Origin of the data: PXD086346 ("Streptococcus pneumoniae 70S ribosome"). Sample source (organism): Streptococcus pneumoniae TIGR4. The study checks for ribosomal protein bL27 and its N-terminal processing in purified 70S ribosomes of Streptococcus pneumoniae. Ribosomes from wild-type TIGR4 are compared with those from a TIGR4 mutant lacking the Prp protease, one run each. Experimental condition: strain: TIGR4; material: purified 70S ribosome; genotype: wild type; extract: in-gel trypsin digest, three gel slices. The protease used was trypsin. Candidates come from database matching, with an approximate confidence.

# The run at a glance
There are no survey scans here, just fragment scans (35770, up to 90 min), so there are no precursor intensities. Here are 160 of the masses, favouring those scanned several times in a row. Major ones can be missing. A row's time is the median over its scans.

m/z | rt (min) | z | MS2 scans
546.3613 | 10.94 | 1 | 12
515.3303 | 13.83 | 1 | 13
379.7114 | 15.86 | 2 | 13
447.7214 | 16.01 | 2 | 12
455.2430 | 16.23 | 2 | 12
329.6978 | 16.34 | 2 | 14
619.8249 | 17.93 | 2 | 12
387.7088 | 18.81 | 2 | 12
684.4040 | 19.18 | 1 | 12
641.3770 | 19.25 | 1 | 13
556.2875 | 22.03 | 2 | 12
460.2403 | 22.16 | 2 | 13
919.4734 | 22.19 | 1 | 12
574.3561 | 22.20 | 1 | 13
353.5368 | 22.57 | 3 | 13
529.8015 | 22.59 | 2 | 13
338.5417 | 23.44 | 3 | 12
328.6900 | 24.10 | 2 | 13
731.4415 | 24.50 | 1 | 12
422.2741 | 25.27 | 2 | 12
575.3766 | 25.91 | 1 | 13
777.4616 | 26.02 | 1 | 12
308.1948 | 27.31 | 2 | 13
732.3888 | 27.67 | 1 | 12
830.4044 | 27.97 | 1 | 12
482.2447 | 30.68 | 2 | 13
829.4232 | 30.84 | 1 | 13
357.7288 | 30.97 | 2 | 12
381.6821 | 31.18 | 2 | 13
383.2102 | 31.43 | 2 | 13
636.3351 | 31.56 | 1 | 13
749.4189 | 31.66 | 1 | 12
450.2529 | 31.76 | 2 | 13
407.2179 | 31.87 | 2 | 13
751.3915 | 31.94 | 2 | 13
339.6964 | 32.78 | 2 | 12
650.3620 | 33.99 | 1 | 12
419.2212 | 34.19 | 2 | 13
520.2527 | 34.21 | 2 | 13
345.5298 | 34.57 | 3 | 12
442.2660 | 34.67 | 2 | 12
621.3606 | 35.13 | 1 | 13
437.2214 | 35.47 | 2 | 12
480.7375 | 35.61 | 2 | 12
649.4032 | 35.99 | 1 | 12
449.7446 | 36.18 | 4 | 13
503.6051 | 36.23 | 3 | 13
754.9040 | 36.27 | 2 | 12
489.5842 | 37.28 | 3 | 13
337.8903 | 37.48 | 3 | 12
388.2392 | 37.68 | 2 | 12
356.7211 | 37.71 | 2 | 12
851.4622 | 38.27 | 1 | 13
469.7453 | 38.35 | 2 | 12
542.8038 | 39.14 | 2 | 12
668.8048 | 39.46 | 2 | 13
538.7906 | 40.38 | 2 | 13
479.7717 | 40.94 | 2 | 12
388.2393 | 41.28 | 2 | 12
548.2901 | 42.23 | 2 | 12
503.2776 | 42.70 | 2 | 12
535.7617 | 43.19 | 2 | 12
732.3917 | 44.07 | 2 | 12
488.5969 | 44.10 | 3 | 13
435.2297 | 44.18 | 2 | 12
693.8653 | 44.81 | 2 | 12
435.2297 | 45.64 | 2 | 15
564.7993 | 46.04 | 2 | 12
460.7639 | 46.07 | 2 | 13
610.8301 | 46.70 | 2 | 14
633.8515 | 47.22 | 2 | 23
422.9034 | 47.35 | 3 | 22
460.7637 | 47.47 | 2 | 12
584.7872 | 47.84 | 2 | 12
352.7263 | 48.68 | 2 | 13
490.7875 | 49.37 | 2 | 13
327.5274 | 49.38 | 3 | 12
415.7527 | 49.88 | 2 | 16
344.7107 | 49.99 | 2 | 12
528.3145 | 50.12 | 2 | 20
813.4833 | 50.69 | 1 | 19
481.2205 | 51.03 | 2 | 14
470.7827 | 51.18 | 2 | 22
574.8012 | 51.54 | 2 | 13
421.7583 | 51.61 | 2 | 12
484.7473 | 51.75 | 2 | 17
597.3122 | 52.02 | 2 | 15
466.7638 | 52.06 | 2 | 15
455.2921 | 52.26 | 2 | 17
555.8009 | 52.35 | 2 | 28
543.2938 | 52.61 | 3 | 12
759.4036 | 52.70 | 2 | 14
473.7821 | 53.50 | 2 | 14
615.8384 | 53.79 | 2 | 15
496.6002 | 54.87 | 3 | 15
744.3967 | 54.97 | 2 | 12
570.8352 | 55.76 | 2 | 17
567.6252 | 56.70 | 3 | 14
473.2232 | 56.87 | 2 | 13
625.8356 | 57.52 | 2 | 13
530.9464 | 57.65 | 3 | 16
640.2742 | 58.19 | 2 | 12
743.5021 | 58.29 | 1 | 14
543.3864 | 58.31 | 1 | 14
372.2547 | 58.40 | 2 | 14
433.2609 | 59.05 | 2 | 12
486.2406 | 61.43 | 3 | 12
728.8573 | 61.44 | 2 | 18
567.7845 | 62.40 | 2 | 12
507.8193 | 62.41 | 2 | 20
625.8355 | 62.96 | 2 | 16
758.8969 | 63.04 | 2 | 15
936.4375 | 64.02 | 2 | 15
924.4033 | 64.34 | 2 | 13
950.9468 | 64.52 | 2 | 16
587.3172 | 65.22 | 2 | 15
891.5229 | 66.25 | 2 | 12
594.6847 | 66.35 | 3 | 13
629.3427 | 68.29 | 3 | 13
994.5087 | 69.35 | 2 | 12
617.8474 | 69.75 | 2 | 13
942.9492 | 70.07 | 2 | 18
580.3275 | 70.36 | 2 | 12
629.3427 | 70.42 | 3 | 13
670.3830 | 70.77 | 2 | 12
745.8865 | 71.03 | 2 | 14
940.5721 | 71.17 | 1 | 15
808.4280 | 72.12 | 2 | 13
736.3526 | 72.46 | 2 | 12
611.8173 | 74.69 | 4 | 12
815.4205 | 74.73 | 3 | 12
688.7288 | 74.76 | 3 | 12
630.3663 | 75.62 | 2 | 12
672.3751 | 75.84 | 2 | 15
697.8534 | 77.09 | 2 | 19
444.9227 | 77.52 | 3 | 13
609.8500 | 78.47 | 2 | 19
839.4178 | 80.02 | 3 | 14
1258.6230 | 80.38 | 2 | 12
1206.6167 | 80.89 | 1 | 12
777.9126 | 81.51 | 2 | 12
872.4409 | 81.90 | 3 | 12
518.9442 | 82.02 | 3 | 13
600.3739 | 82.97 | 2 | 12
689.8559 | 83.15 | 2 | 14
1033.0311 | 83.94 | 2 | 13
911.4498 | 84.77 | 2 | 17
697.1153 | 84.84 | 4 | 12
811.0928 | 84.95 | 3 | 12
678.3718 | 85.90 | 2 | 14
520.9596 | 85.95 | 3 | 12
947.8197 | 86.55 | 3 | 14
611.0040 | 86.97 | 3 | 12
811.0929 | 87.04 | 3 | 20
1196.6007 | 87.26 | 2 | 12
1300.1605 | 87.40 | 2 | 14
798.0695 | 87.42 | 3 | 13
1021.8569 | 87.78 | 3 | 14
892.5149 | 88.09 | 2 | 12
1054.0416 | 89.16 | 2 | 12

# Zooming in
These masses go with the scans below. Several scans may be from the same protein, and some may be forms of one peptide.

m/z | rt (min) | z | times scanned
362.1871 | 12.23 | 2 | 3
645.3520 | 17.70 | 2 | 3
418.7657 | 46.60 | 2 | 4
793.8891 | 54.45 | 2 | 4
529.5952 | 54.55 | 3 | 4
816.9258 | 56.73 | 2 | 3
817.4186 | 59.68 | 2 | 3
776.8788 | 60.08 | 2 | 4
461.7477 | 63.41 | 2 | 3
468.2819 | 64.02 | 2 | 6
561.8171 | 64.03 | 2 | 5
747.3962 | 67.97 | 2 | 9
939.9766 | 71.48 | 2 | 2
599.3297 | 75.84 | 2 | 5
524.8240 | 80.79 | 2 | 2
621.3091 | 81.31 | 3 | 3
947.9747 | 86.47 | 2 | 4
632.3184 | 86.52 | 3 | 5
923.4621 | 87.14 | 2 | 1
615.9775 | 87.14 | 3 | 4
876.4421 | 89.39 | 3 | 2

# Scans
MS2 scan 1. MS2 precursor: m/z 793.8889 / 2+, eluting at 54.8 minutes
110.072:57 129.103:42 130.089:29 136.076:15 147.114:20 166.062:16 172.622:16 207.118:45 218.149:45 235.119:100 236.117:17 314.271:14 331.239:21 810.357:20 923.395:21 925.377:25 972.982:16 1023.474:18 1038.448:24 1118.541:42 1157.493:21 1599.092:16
Possible sequences: {"SFPHTDDEVEVIAK": 0.90}
Fragment assignments: y1 +K at 147.114; y2 +A at 218.149; y3 +I at 331.239; y10 at 1118.541; b10 at 1157.493; y1-H2O at 129.103; y1-NH3 at 130.089; a2 at 207.118; immonium H at 110.072

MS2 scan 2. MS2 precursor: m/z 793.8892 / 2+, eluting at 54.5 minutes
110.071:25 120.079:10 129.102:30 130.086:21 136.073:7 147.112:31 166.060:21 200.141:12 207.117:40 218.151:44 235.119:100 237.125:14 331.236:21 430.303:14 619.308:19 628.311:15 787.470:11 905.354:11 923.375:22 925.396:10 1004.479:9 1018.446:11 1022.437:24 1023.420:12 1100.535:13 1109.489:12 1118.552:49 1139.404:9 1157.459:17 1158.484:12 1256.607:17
Same precursor as scan 1 and at about the same time. Shared peaks include that scan's y1, y2, y3 and y10.
Possible sequences: {"SFPHTDDEVEVIAK": 0.99}
Fragment assignments: y1 +K at 147.112; y2 +A at 218.151; y3 +I at 331.236; y4 +V at 430.303; y7 +EVE at 787.470; y10 +TDD at 1118.552; y11^2 +H at 628.311; b10 at 1157.459; y1-H2O at 129.102; y1-NH3 at 130.086; y2-H2O at 200.141; y10-H2O at 1100.535; y11-H2O^2 at 619.308; a2 at 207.117; internal-PH at 235.119; immonium H at 110.071; immonium F at 120.079

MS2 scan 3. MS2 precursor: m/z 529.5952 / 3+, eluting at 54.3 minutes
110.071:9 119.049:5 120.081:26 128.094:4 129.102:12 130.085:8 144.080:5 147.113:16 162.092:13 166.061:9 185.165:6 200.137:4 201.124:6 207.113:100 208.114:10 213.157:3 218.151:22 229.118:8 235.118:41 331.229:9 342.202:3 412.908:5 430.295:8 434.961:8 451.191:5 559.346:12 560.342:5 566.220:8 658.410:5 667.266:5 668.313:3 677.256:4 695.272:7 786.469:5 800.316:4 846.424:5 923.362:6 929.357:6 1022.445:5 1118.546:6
Same neutral mass as scan 2, in a different charge state and at about the same time. Recurring here: that scan's y1, y2, y3, y4 and y10.
Possible sequences: {"SFPHTDDEVEVIAK": 0.99}
Fragment assignments: y1 +K at 147.113; y2 +A at 218.151; y3 +I at 331.229; y4 +V at 430.295; y5 +E at 559.346; y6 +V at 658.410; y10 at 1118.546; b4^2 at 235.118; b7 +TDD at 800.316; b8 +E at 929.357; y1-H2O at 129.102; y1-NH3 at 130.085; y2-H2O at 200.137; y2-NH3 at 201.124; y12-NH3^2 at 668.313; b6-H2O at 667.266; a2 at 207.113; internal-VI-CO at 185.165; internal-VI at 213.157; internal-EV at 229.118; internal-EVI at 342.202; internal-PHTD at 451.191; internal-PHTDD at 566.220; immonium H at 110.071; immonium F at 120.081

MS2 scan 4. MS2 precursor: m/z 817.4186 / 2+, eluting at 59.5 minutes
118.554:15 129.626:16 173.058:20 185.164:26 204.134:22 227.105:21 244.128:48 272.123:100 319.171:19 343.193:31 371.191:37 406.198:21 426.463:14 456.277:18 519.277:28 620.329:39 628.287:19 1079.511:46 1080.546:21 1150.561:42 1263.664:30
Possible sequences: {"N(+0.98)GVVLASDSAVTLSDGK": 0.95}
Fragment assignments: y2 +GK at 204.134; y4 +SD at 406.198; y5 +L at 519.277; y6 +T at 620.329; y11 at 1079.511; y12 +A at 1150.561; y13 +L at 1263.664; b2 +N(+0.98)G at 173.058; b3 +V at 272.123; b4 +V at 371.191; a3 at 244.128

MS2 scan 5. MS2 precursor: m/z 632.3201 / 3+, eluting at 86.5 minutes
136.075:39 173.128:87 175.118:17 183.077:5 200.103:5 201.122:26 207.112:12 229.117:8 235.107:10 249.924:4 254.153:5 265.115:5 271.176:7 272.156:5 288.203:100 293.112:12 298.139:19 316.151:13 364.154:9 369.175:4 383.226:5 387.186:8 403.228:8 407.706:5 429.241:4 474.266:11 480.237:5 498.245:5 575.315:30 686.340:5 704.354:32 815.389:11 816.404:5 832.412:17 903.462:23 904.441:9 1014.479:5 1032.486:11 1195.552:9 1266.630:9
Possible sequences: {"SILDSIAYEAQETADLR": 0.98}
Fragment assignments: y1 +R at 175.118; y2 +L at 288.203; y3 +D at 403.228; y4 +A at 474.266; y5 +T at 575.315; y6 +E at 704.354; y7 +Q at 832.412; y9 +EA at 1032.486; y10 +Y at 1195.552; b2 +SI at 201.122; y2-NH3 at 271.176; y6-H2O at 686.340; y7-NH3 at 815.389; y7-H2O^2 at 407.706; y9-H2O at 1014.479; a2 at 173.128; internal-AQ at 200.103; internal-AY-CO at 207.112; internal-LD at 229.117; internal-AY at 235.107; internal-YE-CO at 265.115; internal-YE at 293.112; internal-LDS-H2O at 298.139; internal-LDS at 316.151; internal-DSIA at 387.186; immonium Y at 136.075

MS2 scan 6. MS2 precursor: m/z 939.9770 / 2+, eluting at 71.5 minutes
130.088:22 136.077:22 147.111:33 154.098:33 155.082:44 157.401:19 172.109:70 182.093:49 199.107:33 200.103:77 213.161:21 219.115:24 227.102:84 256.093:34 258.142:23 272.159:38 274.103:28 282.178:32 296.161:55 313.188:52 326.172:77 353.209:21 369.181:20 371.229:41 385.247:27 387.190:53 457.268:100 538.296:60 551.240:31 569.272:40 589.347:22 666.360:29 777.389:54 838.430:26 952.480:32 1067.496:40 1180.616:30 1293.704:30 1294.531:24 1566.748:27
Possible sequences: {"QAIGTDLLDNTAQYVEK": 0.90}
Fragment assignments: y1 +K at 147.111; y4 +YVE at 538.296; y7 +TAQ at 838.430; y8 +N at 952.480; y9 +D at 1067.496; y14 at 1566.748; b2 +QA at 200.103; b3 +I at 313.188; y1-NH3 at 130.088; y2-H2O at 258.142; b2-H2O at 182.093; b3-NH3 at 296.161; a2 at 172.109; internal-GTD-H2O at 256.093; internal-IGT at 272.159; internal-GTD at 274.103; internal-IGTD at 387.190; immonium Y at 136.077

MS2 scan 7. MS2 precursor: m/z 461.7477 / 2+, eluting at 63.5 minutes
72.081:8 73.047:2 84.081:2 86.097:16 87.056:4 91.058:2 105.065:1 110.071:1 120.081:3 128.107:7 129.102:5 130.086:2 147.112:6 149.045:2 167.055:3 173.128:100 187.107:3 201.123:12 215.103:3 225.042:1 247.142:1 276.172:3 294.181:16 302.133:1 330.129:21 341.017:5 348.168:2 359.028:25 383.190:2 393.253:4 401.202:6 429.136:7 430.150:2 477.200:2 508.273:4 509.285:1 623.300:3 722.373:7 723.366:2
Possible sequences: {"SIVDDVFK": 0.99}
Fragment assignments: y1 +K at 147.112; y2 +F at 294.181; y3 +V at 393.253; y4 +D at 508.273; y5 +D at 623.300; y6 +V at 722.373; b2 +SI at 201.123; y1-H2O at 129.102; y1-NH3 at 130.086; y2-H2O at 276.172; a2 at 173.128; internal-VD-CO at 187.107; internal-VD at 215.103; internal-VF at 247.142; internal-VDD at 330.129; internal-DDVF at 477.200; immonium V at 72.081; immonium K-NH3 at 84.081; immonium L/I at 86.097; immonium F at 120.081

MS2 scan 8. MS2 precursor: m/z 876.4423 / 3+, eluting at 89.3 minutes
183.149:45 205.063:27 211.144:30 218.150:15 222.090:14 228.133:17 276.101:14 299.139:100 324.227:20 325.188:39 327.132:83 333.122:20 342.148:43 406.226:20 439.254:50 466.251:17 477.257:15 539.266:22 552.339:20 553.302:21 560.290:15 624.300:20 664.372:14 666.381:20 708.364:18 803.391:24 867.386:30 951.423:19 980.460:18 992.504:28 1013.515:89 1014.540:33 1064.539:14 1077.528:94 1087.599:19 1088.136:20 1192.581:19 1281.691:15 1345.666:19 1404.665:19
Possible sequences: {"YYINPIIDLIGM(+15.99)QPLNEM(+15.99)ASTAK": 0.90}
Fragment assignments: y2 +AK at 218.150; y4 +ST at 406.226; y6 +M(+15.99)A at 624.300; y8 +NE at 867.386; y9 +L at 980.460; y10 +P at 1077.528; y10^2 at 539.266; b2 +YY at 327.132; b8 at 992.504; y8-CH4SO at 803.391; b9-H2O at 1087.599; a2 at 299.139; internal-PII at 324.227; internal-INP at 325.188; internal-GM(+15.99)Q at 333.122; internal-PIID at 439.254; internal-PIIDL at 552.339

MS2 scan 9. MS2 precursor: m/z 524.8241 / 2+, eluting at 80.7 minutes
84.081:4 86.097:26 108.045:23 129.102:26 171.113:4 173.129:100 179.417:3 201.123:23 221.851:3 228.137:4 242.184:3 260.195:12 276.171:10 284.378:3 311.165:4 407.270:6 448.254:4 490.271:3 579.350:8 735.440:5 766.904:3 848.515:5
Possible sequences: {"SILGVATFKL": 0.99}
Fragment assignments: y2 +KL at 260.195; y3 +F at 407.270; y5 +AT at 579.350; y7 +GV at 735.440; y8 +L at 848.515; b2 +SI at 201.123; a2 at 173.129; internal-LG at 171.113; internal-FK at 276.171; internal-ATFK at 448.254; immonium K-NH3 at 84.081; immonium L/I at 86.097

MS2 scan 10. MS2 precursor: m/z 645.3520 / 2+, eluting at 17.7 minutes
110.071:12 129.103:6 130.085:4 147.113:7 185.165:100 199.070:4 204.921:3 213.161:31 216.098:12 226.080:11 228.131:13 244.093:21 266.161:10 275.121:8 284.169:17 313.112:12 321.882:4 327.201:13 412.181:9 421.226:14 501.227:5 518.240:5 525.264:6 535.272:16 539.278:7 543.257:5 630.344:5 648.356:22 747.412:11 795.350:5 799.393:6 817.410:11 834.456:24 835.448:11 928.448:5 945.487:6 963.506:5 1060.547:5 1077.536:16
Possible sequences: {"VINESVINHHK": 0.99}
Fragment assignments: y1 +K at 147.113; y2 +H at 284.169; y3 +H at 421.226; y4 +N at 535.272; y5 +I at 648.356; y6 +V at 747.412; y7 +S at 834.456; y8 +E at 963.506; y9 +N at 1077.536; y9^2 at 539.278; b2 +VI at 213.161; b3 +N at 327.201; y1-H2O at 129.103; y1-NH3 at 130.085; y2-H2O at 266.161; y4-NH3 at 518.240; y8-H2O at 945.487; b5-H2O at 525.264; a2 at 185.165; internal-NE-CO at 216.098; internal-NE-H2O at 226.080; internal-IN at 228.131; internal-NE at 244.093; immonium H at 110.071

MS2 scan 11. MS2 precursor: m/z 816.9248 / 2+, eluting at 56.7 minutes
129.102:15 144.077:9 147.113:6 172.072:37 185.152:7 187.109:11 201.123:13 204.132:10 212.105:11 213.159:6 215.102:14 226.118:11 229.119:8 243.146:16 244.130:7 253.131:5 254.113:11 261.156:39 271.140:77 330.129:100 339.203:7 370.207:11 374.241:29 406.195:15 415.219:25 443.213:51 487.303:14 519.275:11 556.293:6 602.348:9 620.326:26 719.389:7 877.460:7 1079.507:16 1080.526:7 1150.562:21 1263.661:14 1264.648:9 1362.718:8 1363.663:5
Against scan 4, this peptide measures about 0.99 Da lighter. The peaks in common include scan 4's y2, y4, y5, y6, y11, y12 and y13. Shifted by that mass: scan 4's b2 to 172.072, b3 to 271.140, b4 to 370.207.
Possible sequences: {"NGVVLASDSAVTLSDGK": 0.99}
Fragment assignments: y1 +K at 147.113; y2 +G at 204.132; y4 +SD at 406.195; y5 +L at 519.275; y6 +T at 620.326; y7 +V at 719.389; y9 +SA at 877.460; y11 +SD at 1079.507; y12 +A at 1150.562; y13 +L at 1263.661; y14 +V at 1362.718; b2 +NG at 172.072; b3 +V at 271.140; b4 +V at 370.207; y1-H2O at 129.102; y2-NH3 at 187.109; b3-H2O at 253.131; b3-NH3 at 254.113; a2 at 144.077; a3 at 243.146; internal-VT at 201.123; internal-VL at 213.159

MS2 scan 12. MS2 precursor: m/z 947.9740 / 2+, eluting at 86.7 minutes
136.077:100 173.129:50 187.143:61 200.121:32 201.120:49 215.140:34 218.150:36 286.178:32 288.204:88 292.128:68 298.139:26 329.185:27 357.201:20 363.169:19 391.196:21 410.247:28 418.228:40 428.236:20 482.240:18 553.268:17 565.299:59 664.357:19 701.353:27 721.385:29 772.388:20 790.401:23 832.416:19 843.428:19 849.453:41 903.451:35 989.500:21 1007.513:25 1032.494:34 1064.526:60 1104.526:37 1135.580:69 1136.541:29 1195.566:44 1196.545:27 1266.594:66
Same neutral mass as scan 5, in a different charge state and at about the same time. The peaks in common include scan 5's y2, y7, y9 and y10.
Possible sequences: {"SILDSIAYEAQETADLR": 0.90}
Fragment assignments: y2 +LR at 288.204; y7 at 832.416; y8 +A at 903.451; y9 +E at 1032.494; y10 +Y at 1195.566; y11 +A at 1266.594; a2 at 173.129; immonium Y at 136.077
Likely also present: TIAAAQYAAGADIVYQVAGGTGAGVFAEAK/3 at m/z 947.82, with b2 at 215.140; y2 at 218.150; b3 at 286.178; y4 at 418.228; y5 at 565.299; y7 at 721.385; b11 at 989.500; y11 at 1007.513; b12 at 1104.526; y13 at 1135.580

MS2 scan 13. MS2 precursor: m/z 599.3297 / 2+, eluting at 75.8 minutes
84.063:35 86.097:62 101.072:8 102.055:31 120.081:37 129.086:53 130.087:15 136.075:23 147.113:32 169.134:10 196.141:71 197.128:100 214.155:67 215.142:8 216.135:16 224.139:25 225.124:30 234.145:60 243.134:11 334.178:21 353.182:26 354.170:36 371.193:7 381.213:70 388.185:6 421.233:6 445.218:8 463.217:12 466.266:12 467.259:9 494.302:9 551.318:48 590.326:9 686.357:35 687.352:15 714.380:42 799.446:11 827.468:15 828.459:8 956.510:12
Possible sequences: {"QIELYGIFSK": 0.99}
Fragment assignments: y1 +K at 147.113; y2 +S at 234.145; y3 +F at 381.213; y4 +I at 494.302; y5 +G at 551.318; y6 +Y at 714.380; y7 +L at 827.468; y8 +E at 956.510; b3 +QIE at 371.193; y1-NH3 at 130.087; y2-H2O at 216.135; b2-H2O at 224.139; b2-NH3 at 225.124; b3-H2O at 353.182; b3-NH3 at 354.170; b4-H2O at 466.266; b6-H2O at 686.357; a1 at 101.072; a2 at 214.155; prec-H2O^2 at 590.326; internal-IE at 243.134; internal-LYG at 334.178; internal-ELYG at 463.217; immonium L/I at 86.097; immonium E at 102.055; immonium F at 120.081; immonium Y at 136.075

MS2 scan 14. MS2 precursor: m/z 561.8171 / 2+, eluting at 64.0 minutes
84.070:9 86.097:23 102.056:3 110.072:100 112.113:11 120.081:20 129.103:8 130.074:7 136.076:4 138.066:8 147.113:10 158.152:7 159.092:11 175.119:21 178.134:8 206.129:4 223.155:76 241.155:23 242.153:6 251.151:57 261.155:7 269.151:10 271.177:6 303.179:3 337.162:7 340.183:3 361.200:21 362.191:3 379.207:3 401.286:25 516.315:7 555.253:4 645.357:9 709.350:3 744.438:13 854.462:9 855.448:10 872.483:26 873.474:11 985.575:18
Possible sequences: {"HLQVEDLLR": 0.99}
Fragment assignments: y1 +R at 175.119; y3 +LL at 401.286; y4 +D at 516.315; y5 +E at 645.357; y7 +QV at 872.483; y8 +L at 985.575; b2 +HL at 251.151; b3 +Q at 379.207; y2-NH3 at 271.177; y7-H2O at 854.462; y7-NH3 at 855.448; b3-H2O at 361.200; a2 at 223.155; immonium L/I at 86.097; immonium E at 102.056; immonium H at 110.072

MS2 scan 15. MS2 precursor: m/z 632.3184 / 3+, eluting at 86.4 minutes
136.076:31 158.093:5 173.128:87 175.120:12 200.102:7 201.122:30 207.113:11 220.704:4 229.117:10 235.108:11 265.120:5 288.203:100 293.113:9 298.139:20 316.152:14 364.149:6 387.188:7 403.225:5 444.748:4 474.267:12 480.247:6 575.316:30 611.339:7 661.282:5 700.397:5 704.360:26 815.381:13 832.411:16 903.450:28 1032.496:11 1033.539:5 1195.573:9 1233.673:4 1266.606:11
Same neutral mass as scan 12, in a different charge state and at about the same time. Shared peaks include scan 12's y2, y7, y8, y9, y10 and y11.
Possible sequences: {"SILDSIAYEAQETADLR": 0.98}
Fragment assignments: y1 +R at 175.120; y2 +L at 288.203; y3 +D at 403.225; y4 +A at 474.267; y5 +T at 575.316; y6 +E at 704.360; y7 +Q at 832.411; y8 +A at 903.450; y9 +E at 1032.496; y10 +Y at 1195.573; y11 +A at 1266.606; b2 +SI at 201.122; b7 at 700.397; y1-NH3 at 158.093; y7-NH3 at 815.381; b6-H2O at 611.339; a2 at 173.128; internal-AQ at 200.102; internal-AY-CO at 207.113; internal-LD at 229.117; internal-AY at 235.108; internal-YE-CO at 265.120; internal-YE at 293.113; internal-LDS-H2O at 298.139; internal-LDS at 316.152; internal-AYE at 364.149; internal-DSIA at 387.188; immonium Y at 136.076

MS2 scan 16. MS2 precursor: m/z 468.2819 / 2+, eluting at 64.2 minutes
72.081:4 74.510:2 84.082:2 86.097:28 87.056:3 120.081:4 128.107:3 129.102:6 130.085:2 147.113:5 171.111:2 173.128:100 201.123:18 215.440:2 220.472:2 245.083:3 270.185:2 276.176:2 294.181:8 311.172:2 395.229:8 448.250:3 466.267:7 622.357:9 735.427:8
Against scan 9, this peptide measures about 113.08 Da lighter. Recurring here: scan 9's b2. Moved by the same mass: scan 9's y2 to 147.113 (y1 here), y3 to 294.181 (y2 here), y5 to 466.267 (y4 here), y7 to 622.357 (y6 here).
Possible sequences: {"SILGVATFK": 0.99}
Fragment assignments: y1 +K at 147.113; y2 +F at 294.181; y3 +T at 395.229; y4 +A at 466.267; y6 +GV at 622.357; b2 +SI at 201.123; y1-H2O at 129.102; y1-NH3 at 130.085; a2 at 173.128; internal-LG at 171.111; immonium V at 72.081; immonium L/I at 86.097; immonium F at 120.081

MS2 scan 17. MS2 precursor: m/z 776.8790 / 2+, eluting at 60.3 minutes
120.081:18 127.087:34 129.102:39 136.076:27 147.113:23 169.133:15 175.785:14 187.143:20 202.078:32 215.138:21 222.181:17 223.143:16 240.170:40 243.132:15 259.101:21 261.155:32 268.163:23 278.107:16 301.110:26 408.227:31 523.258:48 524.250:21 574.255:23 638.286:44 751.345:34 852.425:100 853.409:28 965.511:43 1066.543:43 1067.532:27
Possible sequences: {"VSNGETITLDDFNK": 0.99}
Fragment assignments: y1 +K at 147.113; y2 +N at 261.155; y3 +F at 408.227; y4 +D at 523.258; y5 +D at 638.286; y7 +TL at 852.425; y8 +I at 965.511; y9 +T at 1066.543; y1-H2O at 129.102; immonium F at 120.081

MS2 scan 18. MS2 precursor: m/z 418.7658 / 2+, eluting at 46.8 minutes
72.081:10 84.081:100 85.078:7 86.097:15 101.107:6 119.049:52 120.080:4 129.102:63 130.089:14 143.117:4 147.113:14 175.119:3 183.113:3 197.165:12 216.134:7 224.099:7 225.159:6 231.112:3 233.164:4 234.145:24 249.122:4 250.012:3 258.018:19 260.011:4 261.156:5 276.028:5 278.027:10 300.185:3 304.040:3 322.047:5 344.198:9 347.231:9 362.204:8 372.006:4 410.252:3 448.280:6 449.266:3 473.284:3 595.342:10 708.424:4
Possible sequences: {"KLFTLSK": 0.99}
Fragment assignments: y1 +K at 147.113; y2 +S at 234.145; y3 +L at 347.231; y4 +T at 448.280; y5 +F at 595.342; y6 +L at 708.424; y1-H2O at 129.102; y2-H2O at 216.134; b2-NH3 at 225.159; b4-NH3 at 473.284; a1 at 101.107; prec-NH3^2 at 410.252; immonium K-NH3 at 84.081; immonium L/I at 86.097; immonium F at 120.080

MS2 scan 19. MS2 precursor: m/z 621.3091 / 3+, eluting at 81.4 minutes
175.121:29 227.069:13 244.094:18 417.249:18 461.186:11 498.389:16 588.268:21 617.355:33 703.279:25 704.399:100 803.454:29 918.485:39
Possible sequences: {"GM(+15.99)HFVDLQDVSSLLER": 0.99}
Fragment assignments: y1 +R at 175.121; y3 +LE at 417.249; y5 +SL at 617.355; y6 +S at 704.399; y7 +V at 803.454; y8 +D at 918.485; b5 at 588.268; b6 +D at 703.279; internal-QD at 244.094

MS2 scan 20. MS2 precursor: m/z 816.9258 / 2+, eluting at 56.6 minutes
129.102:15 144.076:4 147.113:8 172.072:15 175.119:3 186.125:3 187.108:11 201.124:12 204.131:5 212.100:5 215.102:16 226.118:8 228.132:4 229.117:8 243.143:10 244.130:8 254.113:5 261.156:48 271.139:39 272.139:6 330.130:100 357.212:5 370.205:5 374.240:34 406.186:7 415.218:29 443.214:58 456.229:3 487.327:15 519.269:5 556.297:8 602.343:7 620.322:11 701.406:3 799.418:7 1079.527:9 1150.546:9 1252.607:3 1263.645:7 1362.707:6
The same precursor as scan 11 and at about the same time. Shared peaks include that scan's y2, y4, y5, y6, y11, y12, y13 and y14.
Possible sequences: {"NGVVLASDSAVTLSDGK": 0.99}
Fragment assignments: y1 +K at 147.113; y2 +G at 204.131; y4 +SD at 406.186; y5 +L at 519.269; y6 +T at 620.322; y11 at 1079.527; y12 +A at 1150.546; y13 +L at 1263.645; y14 +V at 1362.707; b2 +NG at 172.072; b3 +V at 271.139; b4 +V at 370.205; y1-H2O at 129.102; y2-NH3 at 187.108; b3-NH3 at 254.113; a2 at 144.076; a3 at 243.143

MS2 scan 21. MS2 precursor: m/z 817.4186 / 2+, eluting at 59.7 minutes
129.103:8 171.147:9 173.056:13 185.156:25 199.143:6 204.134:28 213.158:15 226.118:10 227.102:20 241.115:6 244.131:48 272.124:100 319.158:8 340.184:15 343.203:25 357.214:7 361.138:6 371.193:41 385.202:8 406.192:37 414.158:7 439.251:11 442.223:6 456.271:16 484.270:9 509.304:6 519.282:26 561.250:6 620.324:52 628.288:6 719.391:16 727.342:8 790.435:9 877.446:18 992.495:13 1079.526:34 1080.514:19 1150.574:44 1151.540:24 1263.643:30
The same precursor as scan 4 and at about the same time. The peaks in common include scan 4's b4, y2, y4, y5, y6, y11, y12 and y13.
Possible sequences: {"N(+0.98)GVVLASDSAVTLSDGK": 0.98}
Fragment assignments: y2 +GK at 204.134; y3 +D at 319.158; y4 +S at 406.192; y5 +L at 519.282; y6 +T at 620.324; y7 +V at 719.391; y8 +A at 790.435; y9 +S at 877.446; y10 +D at 992.495; y11 +S at 1079.526; y12 +A at 1150.574; y13 +L at 1263.643; b2 +N(+0.98)G at 173.056; b3 +V at 272.124; b4 +V at 371.193; b5 +L at 484.270; y1-H2O at 129.103; a3 at 244.131; internal-VV at 199.143; internal-VL at 213.158; internal-ASDS at 361.138

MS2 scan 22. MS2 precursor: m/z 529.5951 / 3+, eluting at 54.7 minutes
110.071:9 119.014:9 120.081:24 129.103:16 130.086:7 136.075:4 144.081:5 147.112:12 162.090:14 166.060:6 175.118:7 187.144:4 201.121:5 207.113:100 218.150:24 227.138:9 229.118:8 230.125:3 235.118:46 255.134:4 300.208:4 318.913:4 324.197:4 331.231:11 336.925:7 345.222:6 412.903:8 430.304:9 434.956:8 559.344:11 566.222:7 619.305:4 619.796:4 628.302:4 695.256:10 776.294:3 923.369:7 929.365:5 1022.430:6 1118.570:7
Same neutral mass as scan 1, in a different charge state and at about the same time. The peaks in common include that scan's y1, y2 and y3.
Possible sequences: {"SFPHTDDEVEVIAK": 0.99}
Fragment assignments: y1 +K at 147.112; y2 +A at 218.150; y3 +I at 331.231; y4 +V at 430.304; y5 +E at 559.344; y10 at 1118.570; y11^2 +H at 628.302; b4^2 at 235.118; b8 at 929.365; y1-H2O at 129.103; y1-NH3 at 130.086; y2-NH3 at 201.121; y11-H2O^2 at 619.305; y11-NH3^2 at 619.796; a2 at 207.113; internal-EV at 229.118; internal-PHTDD at 566.222; immonium H at 110.071; immonium F at 120.081

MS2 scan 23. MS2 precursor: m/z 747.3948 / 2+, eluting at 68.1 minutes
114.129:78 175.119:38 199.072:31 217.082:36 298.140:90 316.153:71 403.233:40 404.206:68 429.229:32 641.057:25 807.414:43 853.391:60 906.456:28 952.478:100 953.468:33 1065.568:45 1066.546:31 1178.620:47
Possible sequences: {"DTVLLVEEYGVTR": 0.99}
Fragment assignments: y1 +R at 175.119; y7 at 853.391; y8 +V at 952.478; y9 +L at 1065.568; y10 +L at 1178.620; b2 +DT at 217.082; b3 +V at 316.153; b4 +L at 429.229; b2-H2O at 199.072; b3-H2O at 298.140

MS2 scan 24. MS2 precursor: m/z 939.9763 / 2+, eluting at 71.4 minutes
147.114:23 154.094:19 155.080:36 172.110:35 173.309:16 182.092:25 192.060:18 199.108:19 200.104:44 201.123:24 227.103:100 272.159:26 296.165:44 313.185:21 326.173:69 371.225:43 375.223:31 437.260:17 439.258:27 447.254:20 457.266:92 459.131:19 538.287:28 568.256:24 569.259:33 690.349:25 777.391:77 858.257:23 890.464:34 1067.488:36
Same precursor as scan 6 and at about the same time. Recurring here: scan 6's b2, b3, y1, y4 and y9.
Possible sequences: {"QAIGTDLLDNTAQYVEK": 0.90}
Fragment assignments: y1 +K at 147.114; y3 +VE at 375.223; y4 +Y at 538.287; y9 at 1067.488; b2 +QA at 200.104; b3 +I at 313.185; b2-H2O at 182.092; b3-NH3 at 296.165; b6-NH3 at 569.259; a2 at 172.110; internal-IGT at 272.159

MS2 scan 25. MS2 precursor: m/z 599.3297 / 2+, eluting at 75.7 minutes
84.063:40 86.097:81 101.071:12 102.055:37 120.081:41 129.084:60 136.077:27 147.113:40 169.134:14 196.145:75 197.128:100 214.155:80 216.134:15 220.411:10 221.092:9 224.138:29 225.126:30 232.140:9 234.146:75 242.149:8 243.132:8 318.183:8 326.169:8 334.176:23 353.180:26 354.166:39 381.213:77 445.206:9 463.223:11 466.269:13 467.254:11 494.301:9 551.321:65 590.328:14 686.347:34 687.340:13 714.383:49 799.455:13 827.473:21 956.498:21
Same precursor as scan 13 and at about the same time. Shared peaks include scan 13's y1, y2, y3, y4, y5, y6, y7 and y8.
Possible sequences: {"QIELYGIFSK": 0.99}
Fragment assignments: y1 +K at 147.113; y2 +S at 234.146; y3 +F at 381.213; y4 +I at 494.301; y5 +G at 551.321; y6 +Y at 714.383; y7 +L at 827.473; y8 +E at 956.498; b2 +QI at 242.149; y2-H2O at 216.134; b2-H2O at 224.138; b2-NH3 at 225.126; b3-H2O at 353.180; b3-NH3 at 354.166; b4-H2O at 466.269; b4-NH3 at 467.254; b6-H2O at 686.347; b6-NH3 at 687.340; a1 at 101.071; a2 at 214.155; prec-H2O^2 at 590.328; internal-YG at 221.092; internal-IE at 243.132; internal-GIF at 318.183; internal-LYG at 334.176; immonium L/I at 86.097; immonium E at 102.055; immonium F at 120.081; immonium Y at 136.077

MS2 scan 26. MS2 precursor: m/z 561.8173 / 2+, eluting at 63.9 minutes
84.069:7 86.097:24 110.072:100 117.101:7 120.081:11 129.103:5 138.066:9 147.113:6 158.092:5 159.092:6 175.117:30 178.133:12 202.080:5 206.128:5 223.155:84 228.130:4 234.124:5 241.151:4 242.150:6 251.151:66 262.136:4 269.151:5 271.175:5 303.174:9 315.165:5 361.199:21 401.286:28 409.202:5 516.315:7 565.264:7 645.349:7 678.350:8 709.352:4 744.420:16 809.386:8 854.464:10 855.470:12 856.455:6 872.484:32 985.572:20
Same precursor as scan 14 and at about the same time. Shared peaks include scan 14's b2, y1, y3, y4, y5, y7 and y8.
Possible sequences: {"HLQVEDLLR": 0.99}
Fragment assignments: y1 +R at 175.117; y3 +LL at 401.286; y4 +D at 516.315; y5 +E at 645.349; y6 +V at 744.420; y7 +Q at 872.484; y8 +L at 985.572; b2 +HL at 251.151; y1-NH3 at 158.092; y2-NH3 at 271.175; y7-H2O at 854.464; y7-NH3 at 855.470; b3-H2O at 361.199; a2 at 223.155; internal-LQ at 242.150; immonium L/I at 86.097; immonium H at 110.072

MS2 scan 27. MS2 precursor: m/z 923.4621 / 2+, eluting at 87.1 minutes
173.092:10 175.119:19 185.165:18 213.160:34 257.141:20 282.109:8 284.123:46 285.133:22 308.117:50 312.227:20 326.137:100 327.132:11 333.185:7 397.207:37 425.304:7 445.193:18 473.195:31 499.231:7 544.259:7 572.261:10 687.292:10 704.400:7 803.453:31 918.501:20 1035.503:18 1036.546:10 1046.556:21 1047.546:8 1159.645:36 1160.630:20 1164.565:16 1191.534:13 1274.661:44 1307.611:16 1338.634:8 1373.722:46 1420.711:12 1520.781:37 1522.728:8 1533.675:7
Relative to scan 19, the neutral mass is about 16.00 Da lighter. The peaks in common include that scan's y1, y6, y7 and y8. Moved by the same mass: scan 19's b5 to 572.261, b6 to 687.292.
Possible sequences: {"GMHFVDLQDVSSLLER": 0.99}
Fragment assignments: y1 +R at 175.119; y6 at 704.400; y7 +V at 803.453; y8 +D at 918.501; y9 +Q at 1046.556; y10 +L at 1159.645; y11 +D at 1274.661; y12 +V at 1373.722; y13 +F at 1520.781; b4 at 473.195; b5 +V at 572.261; b6 +D at 687.292; b3-H2O at 308.117; internal-HF-CO at 257.141; internal-HF at 285.133; internal-HFVD at 499.231

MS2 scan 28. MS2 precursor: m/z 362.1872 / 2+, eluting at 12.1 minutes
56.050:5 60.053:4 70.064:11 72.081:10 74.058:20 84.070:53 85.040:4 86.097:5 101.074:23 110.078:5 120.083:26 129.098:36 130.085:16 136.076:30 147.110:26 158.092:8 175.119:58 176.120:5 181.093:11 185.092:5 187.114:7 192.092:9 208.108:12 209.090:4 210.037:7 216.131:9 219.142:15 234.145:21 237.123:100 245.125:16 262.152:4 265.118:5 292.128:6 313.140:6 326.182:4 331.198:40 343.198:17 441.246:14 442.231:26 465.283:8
Possible sequences: unassigned

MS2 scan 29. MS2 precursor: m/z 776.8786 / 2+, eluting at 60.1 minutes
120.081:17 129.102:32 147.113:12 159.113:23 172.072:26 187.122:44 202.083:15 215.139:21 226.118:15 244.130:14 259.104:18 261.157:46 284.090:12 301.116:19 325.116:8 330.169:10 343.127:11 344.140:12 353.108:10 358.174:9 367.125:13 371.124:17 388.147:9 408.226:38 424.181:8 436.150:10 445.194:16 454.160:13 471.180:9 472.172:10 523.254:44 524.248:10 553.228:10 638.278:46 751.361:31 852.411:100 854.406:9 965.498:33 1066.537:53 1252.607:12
The same precursor as scan 17 and at about the same time. Recurring here: scan 17's y1, y2, y3, y4, y5, y7, y8 and y9.
Possible sequences: {"VSNGETITLDDFNK": 0.99}
Fragment assignments: y1 +K at 147.113; y2 +N at 261.157; y3 +F at 408.226; y4 +D at 523.254; y5 +D at 638.278; y6 +L at 751.361; y7 +T at 852.411; y8 +I at 965.498; y9 +T at 1066.537; y11 +GE at 1252.607; b4 at 358.174; y1-H2O at 129.102; y2-NH3 at 244.130; a2 at 159.113; internal-NG at 172.072; internal-SN at 202.083; internal-TI at 215.139; internal-SNG at 259.104; internal-NGE at 301.116; internal-TLD at 330.169; internal-SNGE at 388.147; internal-TLDD at 445.194; immonium F at 120.081

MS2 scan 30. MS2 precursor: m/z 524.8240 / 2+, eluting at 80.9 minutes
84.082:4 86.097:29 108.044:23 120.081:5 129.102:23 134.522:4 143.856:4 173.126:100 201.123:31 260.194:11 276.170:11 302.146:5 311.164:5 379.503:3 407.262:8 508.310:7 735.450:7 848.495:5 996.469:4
The same precursor as scan 9 and at about the same time. Recurring here: that scan's b2, y2 and y3.
Possible sequences: {"SILGVATFKL": 0.99}
Fragment assignments: y2 +KL at 260.194; y3 +F at 407.262; y4 +T at 508.310; b2 +SI at 201.123; a2 at 173.126; internal-FK at 276.170; immonium K-NH3 at 84.082; immonium L/I at 86.097; immonium F at 120.081

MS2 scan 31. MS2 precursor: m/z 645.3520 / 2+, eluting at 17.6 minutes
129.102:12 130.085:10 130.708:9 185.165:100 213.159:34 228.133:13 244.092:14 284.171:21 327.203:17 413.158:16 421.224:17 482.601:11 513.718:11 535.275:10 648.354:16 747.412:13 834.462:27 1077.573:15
Same precursor as scan 10 and at about the same time. Shared peaks include that scan's b2, b3, y2, y3, y4, y5, y6 and y7.
Possible sequences: {"VINESVINHHK": 0.99}
Fragment assignments: y2 +HK at 284.171; y3 +H at 421.224; y4 +N at 535.275; y5 +I at 648.354; y6 +V at 747.412; y7 +S at 834.462; b2 +VI at 213.159; b3 +N at 327.203; y1-H2O at 129.102; y1-NH3 at 130.085; a2 at 185.165; internal-IN at 228.133; internal-NE at 244.092

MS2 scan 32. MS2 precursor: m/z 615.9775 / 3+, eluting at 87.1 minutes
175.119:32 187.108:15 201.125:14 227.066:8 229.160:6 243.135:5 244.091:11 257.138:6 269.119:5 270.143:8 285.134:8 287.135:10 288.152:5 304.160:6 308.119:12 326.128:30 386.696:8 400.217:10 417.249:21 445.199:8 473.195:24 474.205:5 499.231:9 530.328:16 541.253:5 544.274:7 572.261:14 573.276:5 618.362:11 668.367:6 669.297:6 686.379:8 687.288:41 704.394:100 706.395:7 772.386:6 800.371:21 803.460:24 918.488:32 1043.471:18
Same neutral mass as scan 27, at another charge and at about the same time. Recurring here: that scan's b4, b5, b6, y1, y6, y7 and y8.
Possible sequences: {"GMHFVDLQDVSSLLER": 0.99}
Fragment assignments: y1 +R at 175.119; y2 +E at 304.160; y3 +L at 417.249; y4 +L at 530.328; y6 +SS at 704.394; y7 +V at 803.460; y8 +D at 918.488; b3 +GMH at 326.128; b4 +F at 473.195; b5 +V at 572.261; b6 +D at 687.288; b7 +L at 800.371; b9 +QD at 1043.471; y2-NH3 at 287.135; y3-NH3 at 400.217; y6-H2O at 686.379; b3-H2O at 308.119; a4 at 445.199; internal-VS at 187.108; internal-LE at 243.135; internal-QD at 244.091; internal-HF-CO at 257.138; internal-SSL-H2O at 270.143; internal-HF at 285.134; internal-SSL at 288.152; internal-HFVD at 499.231

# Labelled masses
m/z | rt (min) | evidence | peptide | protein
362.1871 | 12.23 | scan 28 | unknown | -
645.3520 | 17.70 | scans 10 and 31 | VINESVINHHK | Uncharacterized protein (A0A0H2UQ82)
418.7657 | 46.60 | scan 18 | KLFTLSK | Uncharacterized protein (A0A0H2UQ82)
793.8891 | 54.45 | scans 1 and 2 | SFPHTDDEVEVIAK | Uncharacterized protein (A0A0H2UQ82)
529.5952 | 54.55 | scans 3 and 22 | SFPHTDDEVEVIAK | Uncharacterized protein (A0A0H2UQ82)
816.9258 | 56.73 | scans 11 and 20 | NGVVLASDSAVTLSDGK | Uncharacterized protein (A0A0H2UQ82)
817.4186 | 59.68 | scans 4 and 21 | N(+0.98)GVVLASDSAVTLSDGK | Uncharacterized protein (A0A0H2UQ82)
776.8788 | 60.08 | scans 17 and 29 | VSNGETITLDDFNK | Uncharacterized protein (A0A0H2UQ82)
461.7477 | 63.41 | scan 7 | SIVDDVFK | Uncharacterized protein (A0A0H2UQ82)
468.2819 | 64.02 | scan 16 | SILGVATFK | Conserved domain protein (A0A0H2UQG8)
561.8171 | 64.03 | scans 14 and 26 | HLQVEDLLR | Uncharacterized protein (A0A0H2UQ82)
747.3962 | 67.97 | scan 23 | DTVLLVEEYGVTR | Conserved domain protein (A0A0H2UQG8)
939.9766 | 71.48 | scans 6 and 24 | QAIGTDLLDNTAQYVEK | Uncharacterized protein (A0A0H2UQ82)
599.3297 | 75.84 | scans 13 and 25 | QIELYGIFSK | Uncharacterized protein (A0A0H2UQ82)
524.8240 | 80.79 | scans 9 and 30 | SILGVATFKL | Conserved domain protein (A0A0H2UQG8)
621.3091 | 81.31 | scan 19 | GM(+15.99)HFVDLQDVSSLLER | Conserved domain protein (A0A0H2UQG8)
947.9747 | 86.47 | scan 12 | SILDSIAYEAQETADLR | Uncharacterized protein (A0A0H2UQ82)
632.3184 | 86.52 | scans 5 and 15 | SILDSIAYEAQETADLR | Uncharacterized protein (A0A0H2UQ82)
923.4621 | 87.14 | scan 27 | GMHFVDLQDVSSLLER | Conserved domain protein (A0A0H2UQG8)
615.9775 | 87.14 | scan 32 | GMHFVDLQDVSSLLER | Conserved domain protein (A0A0H2UQG8)
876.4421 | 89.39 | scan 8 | YYINPIIDLIGM(+15.99)QPLNEM(+15.99)ASTAK | Uncharacterized protein (A0A0H2UQ82)

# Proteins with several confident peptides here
- Scans 1, 2, 3, 4, 5, 6, 7, 8, 10, 11, 12, 13, 14, 15, 17, 18, 20, 21, 22, 24, 25, 26, 29 and 31: 11 peptides of Uncharacterized protein (SP_1145, A0A0H2UQ82). These scans cover residues 11-27, 37-43, 71-87, 97-105, 114-144, 178-199, 233-242, 248-258 and 317-339 of its 396 residues.
- Scans 9, 16, 19, 23, 27, 30 and 32: 4 peptides of Conserved domain protein (SP_1363, A0A0H2UQG8). These scans cover residues 290-318 and 335-344 of its 344 residues.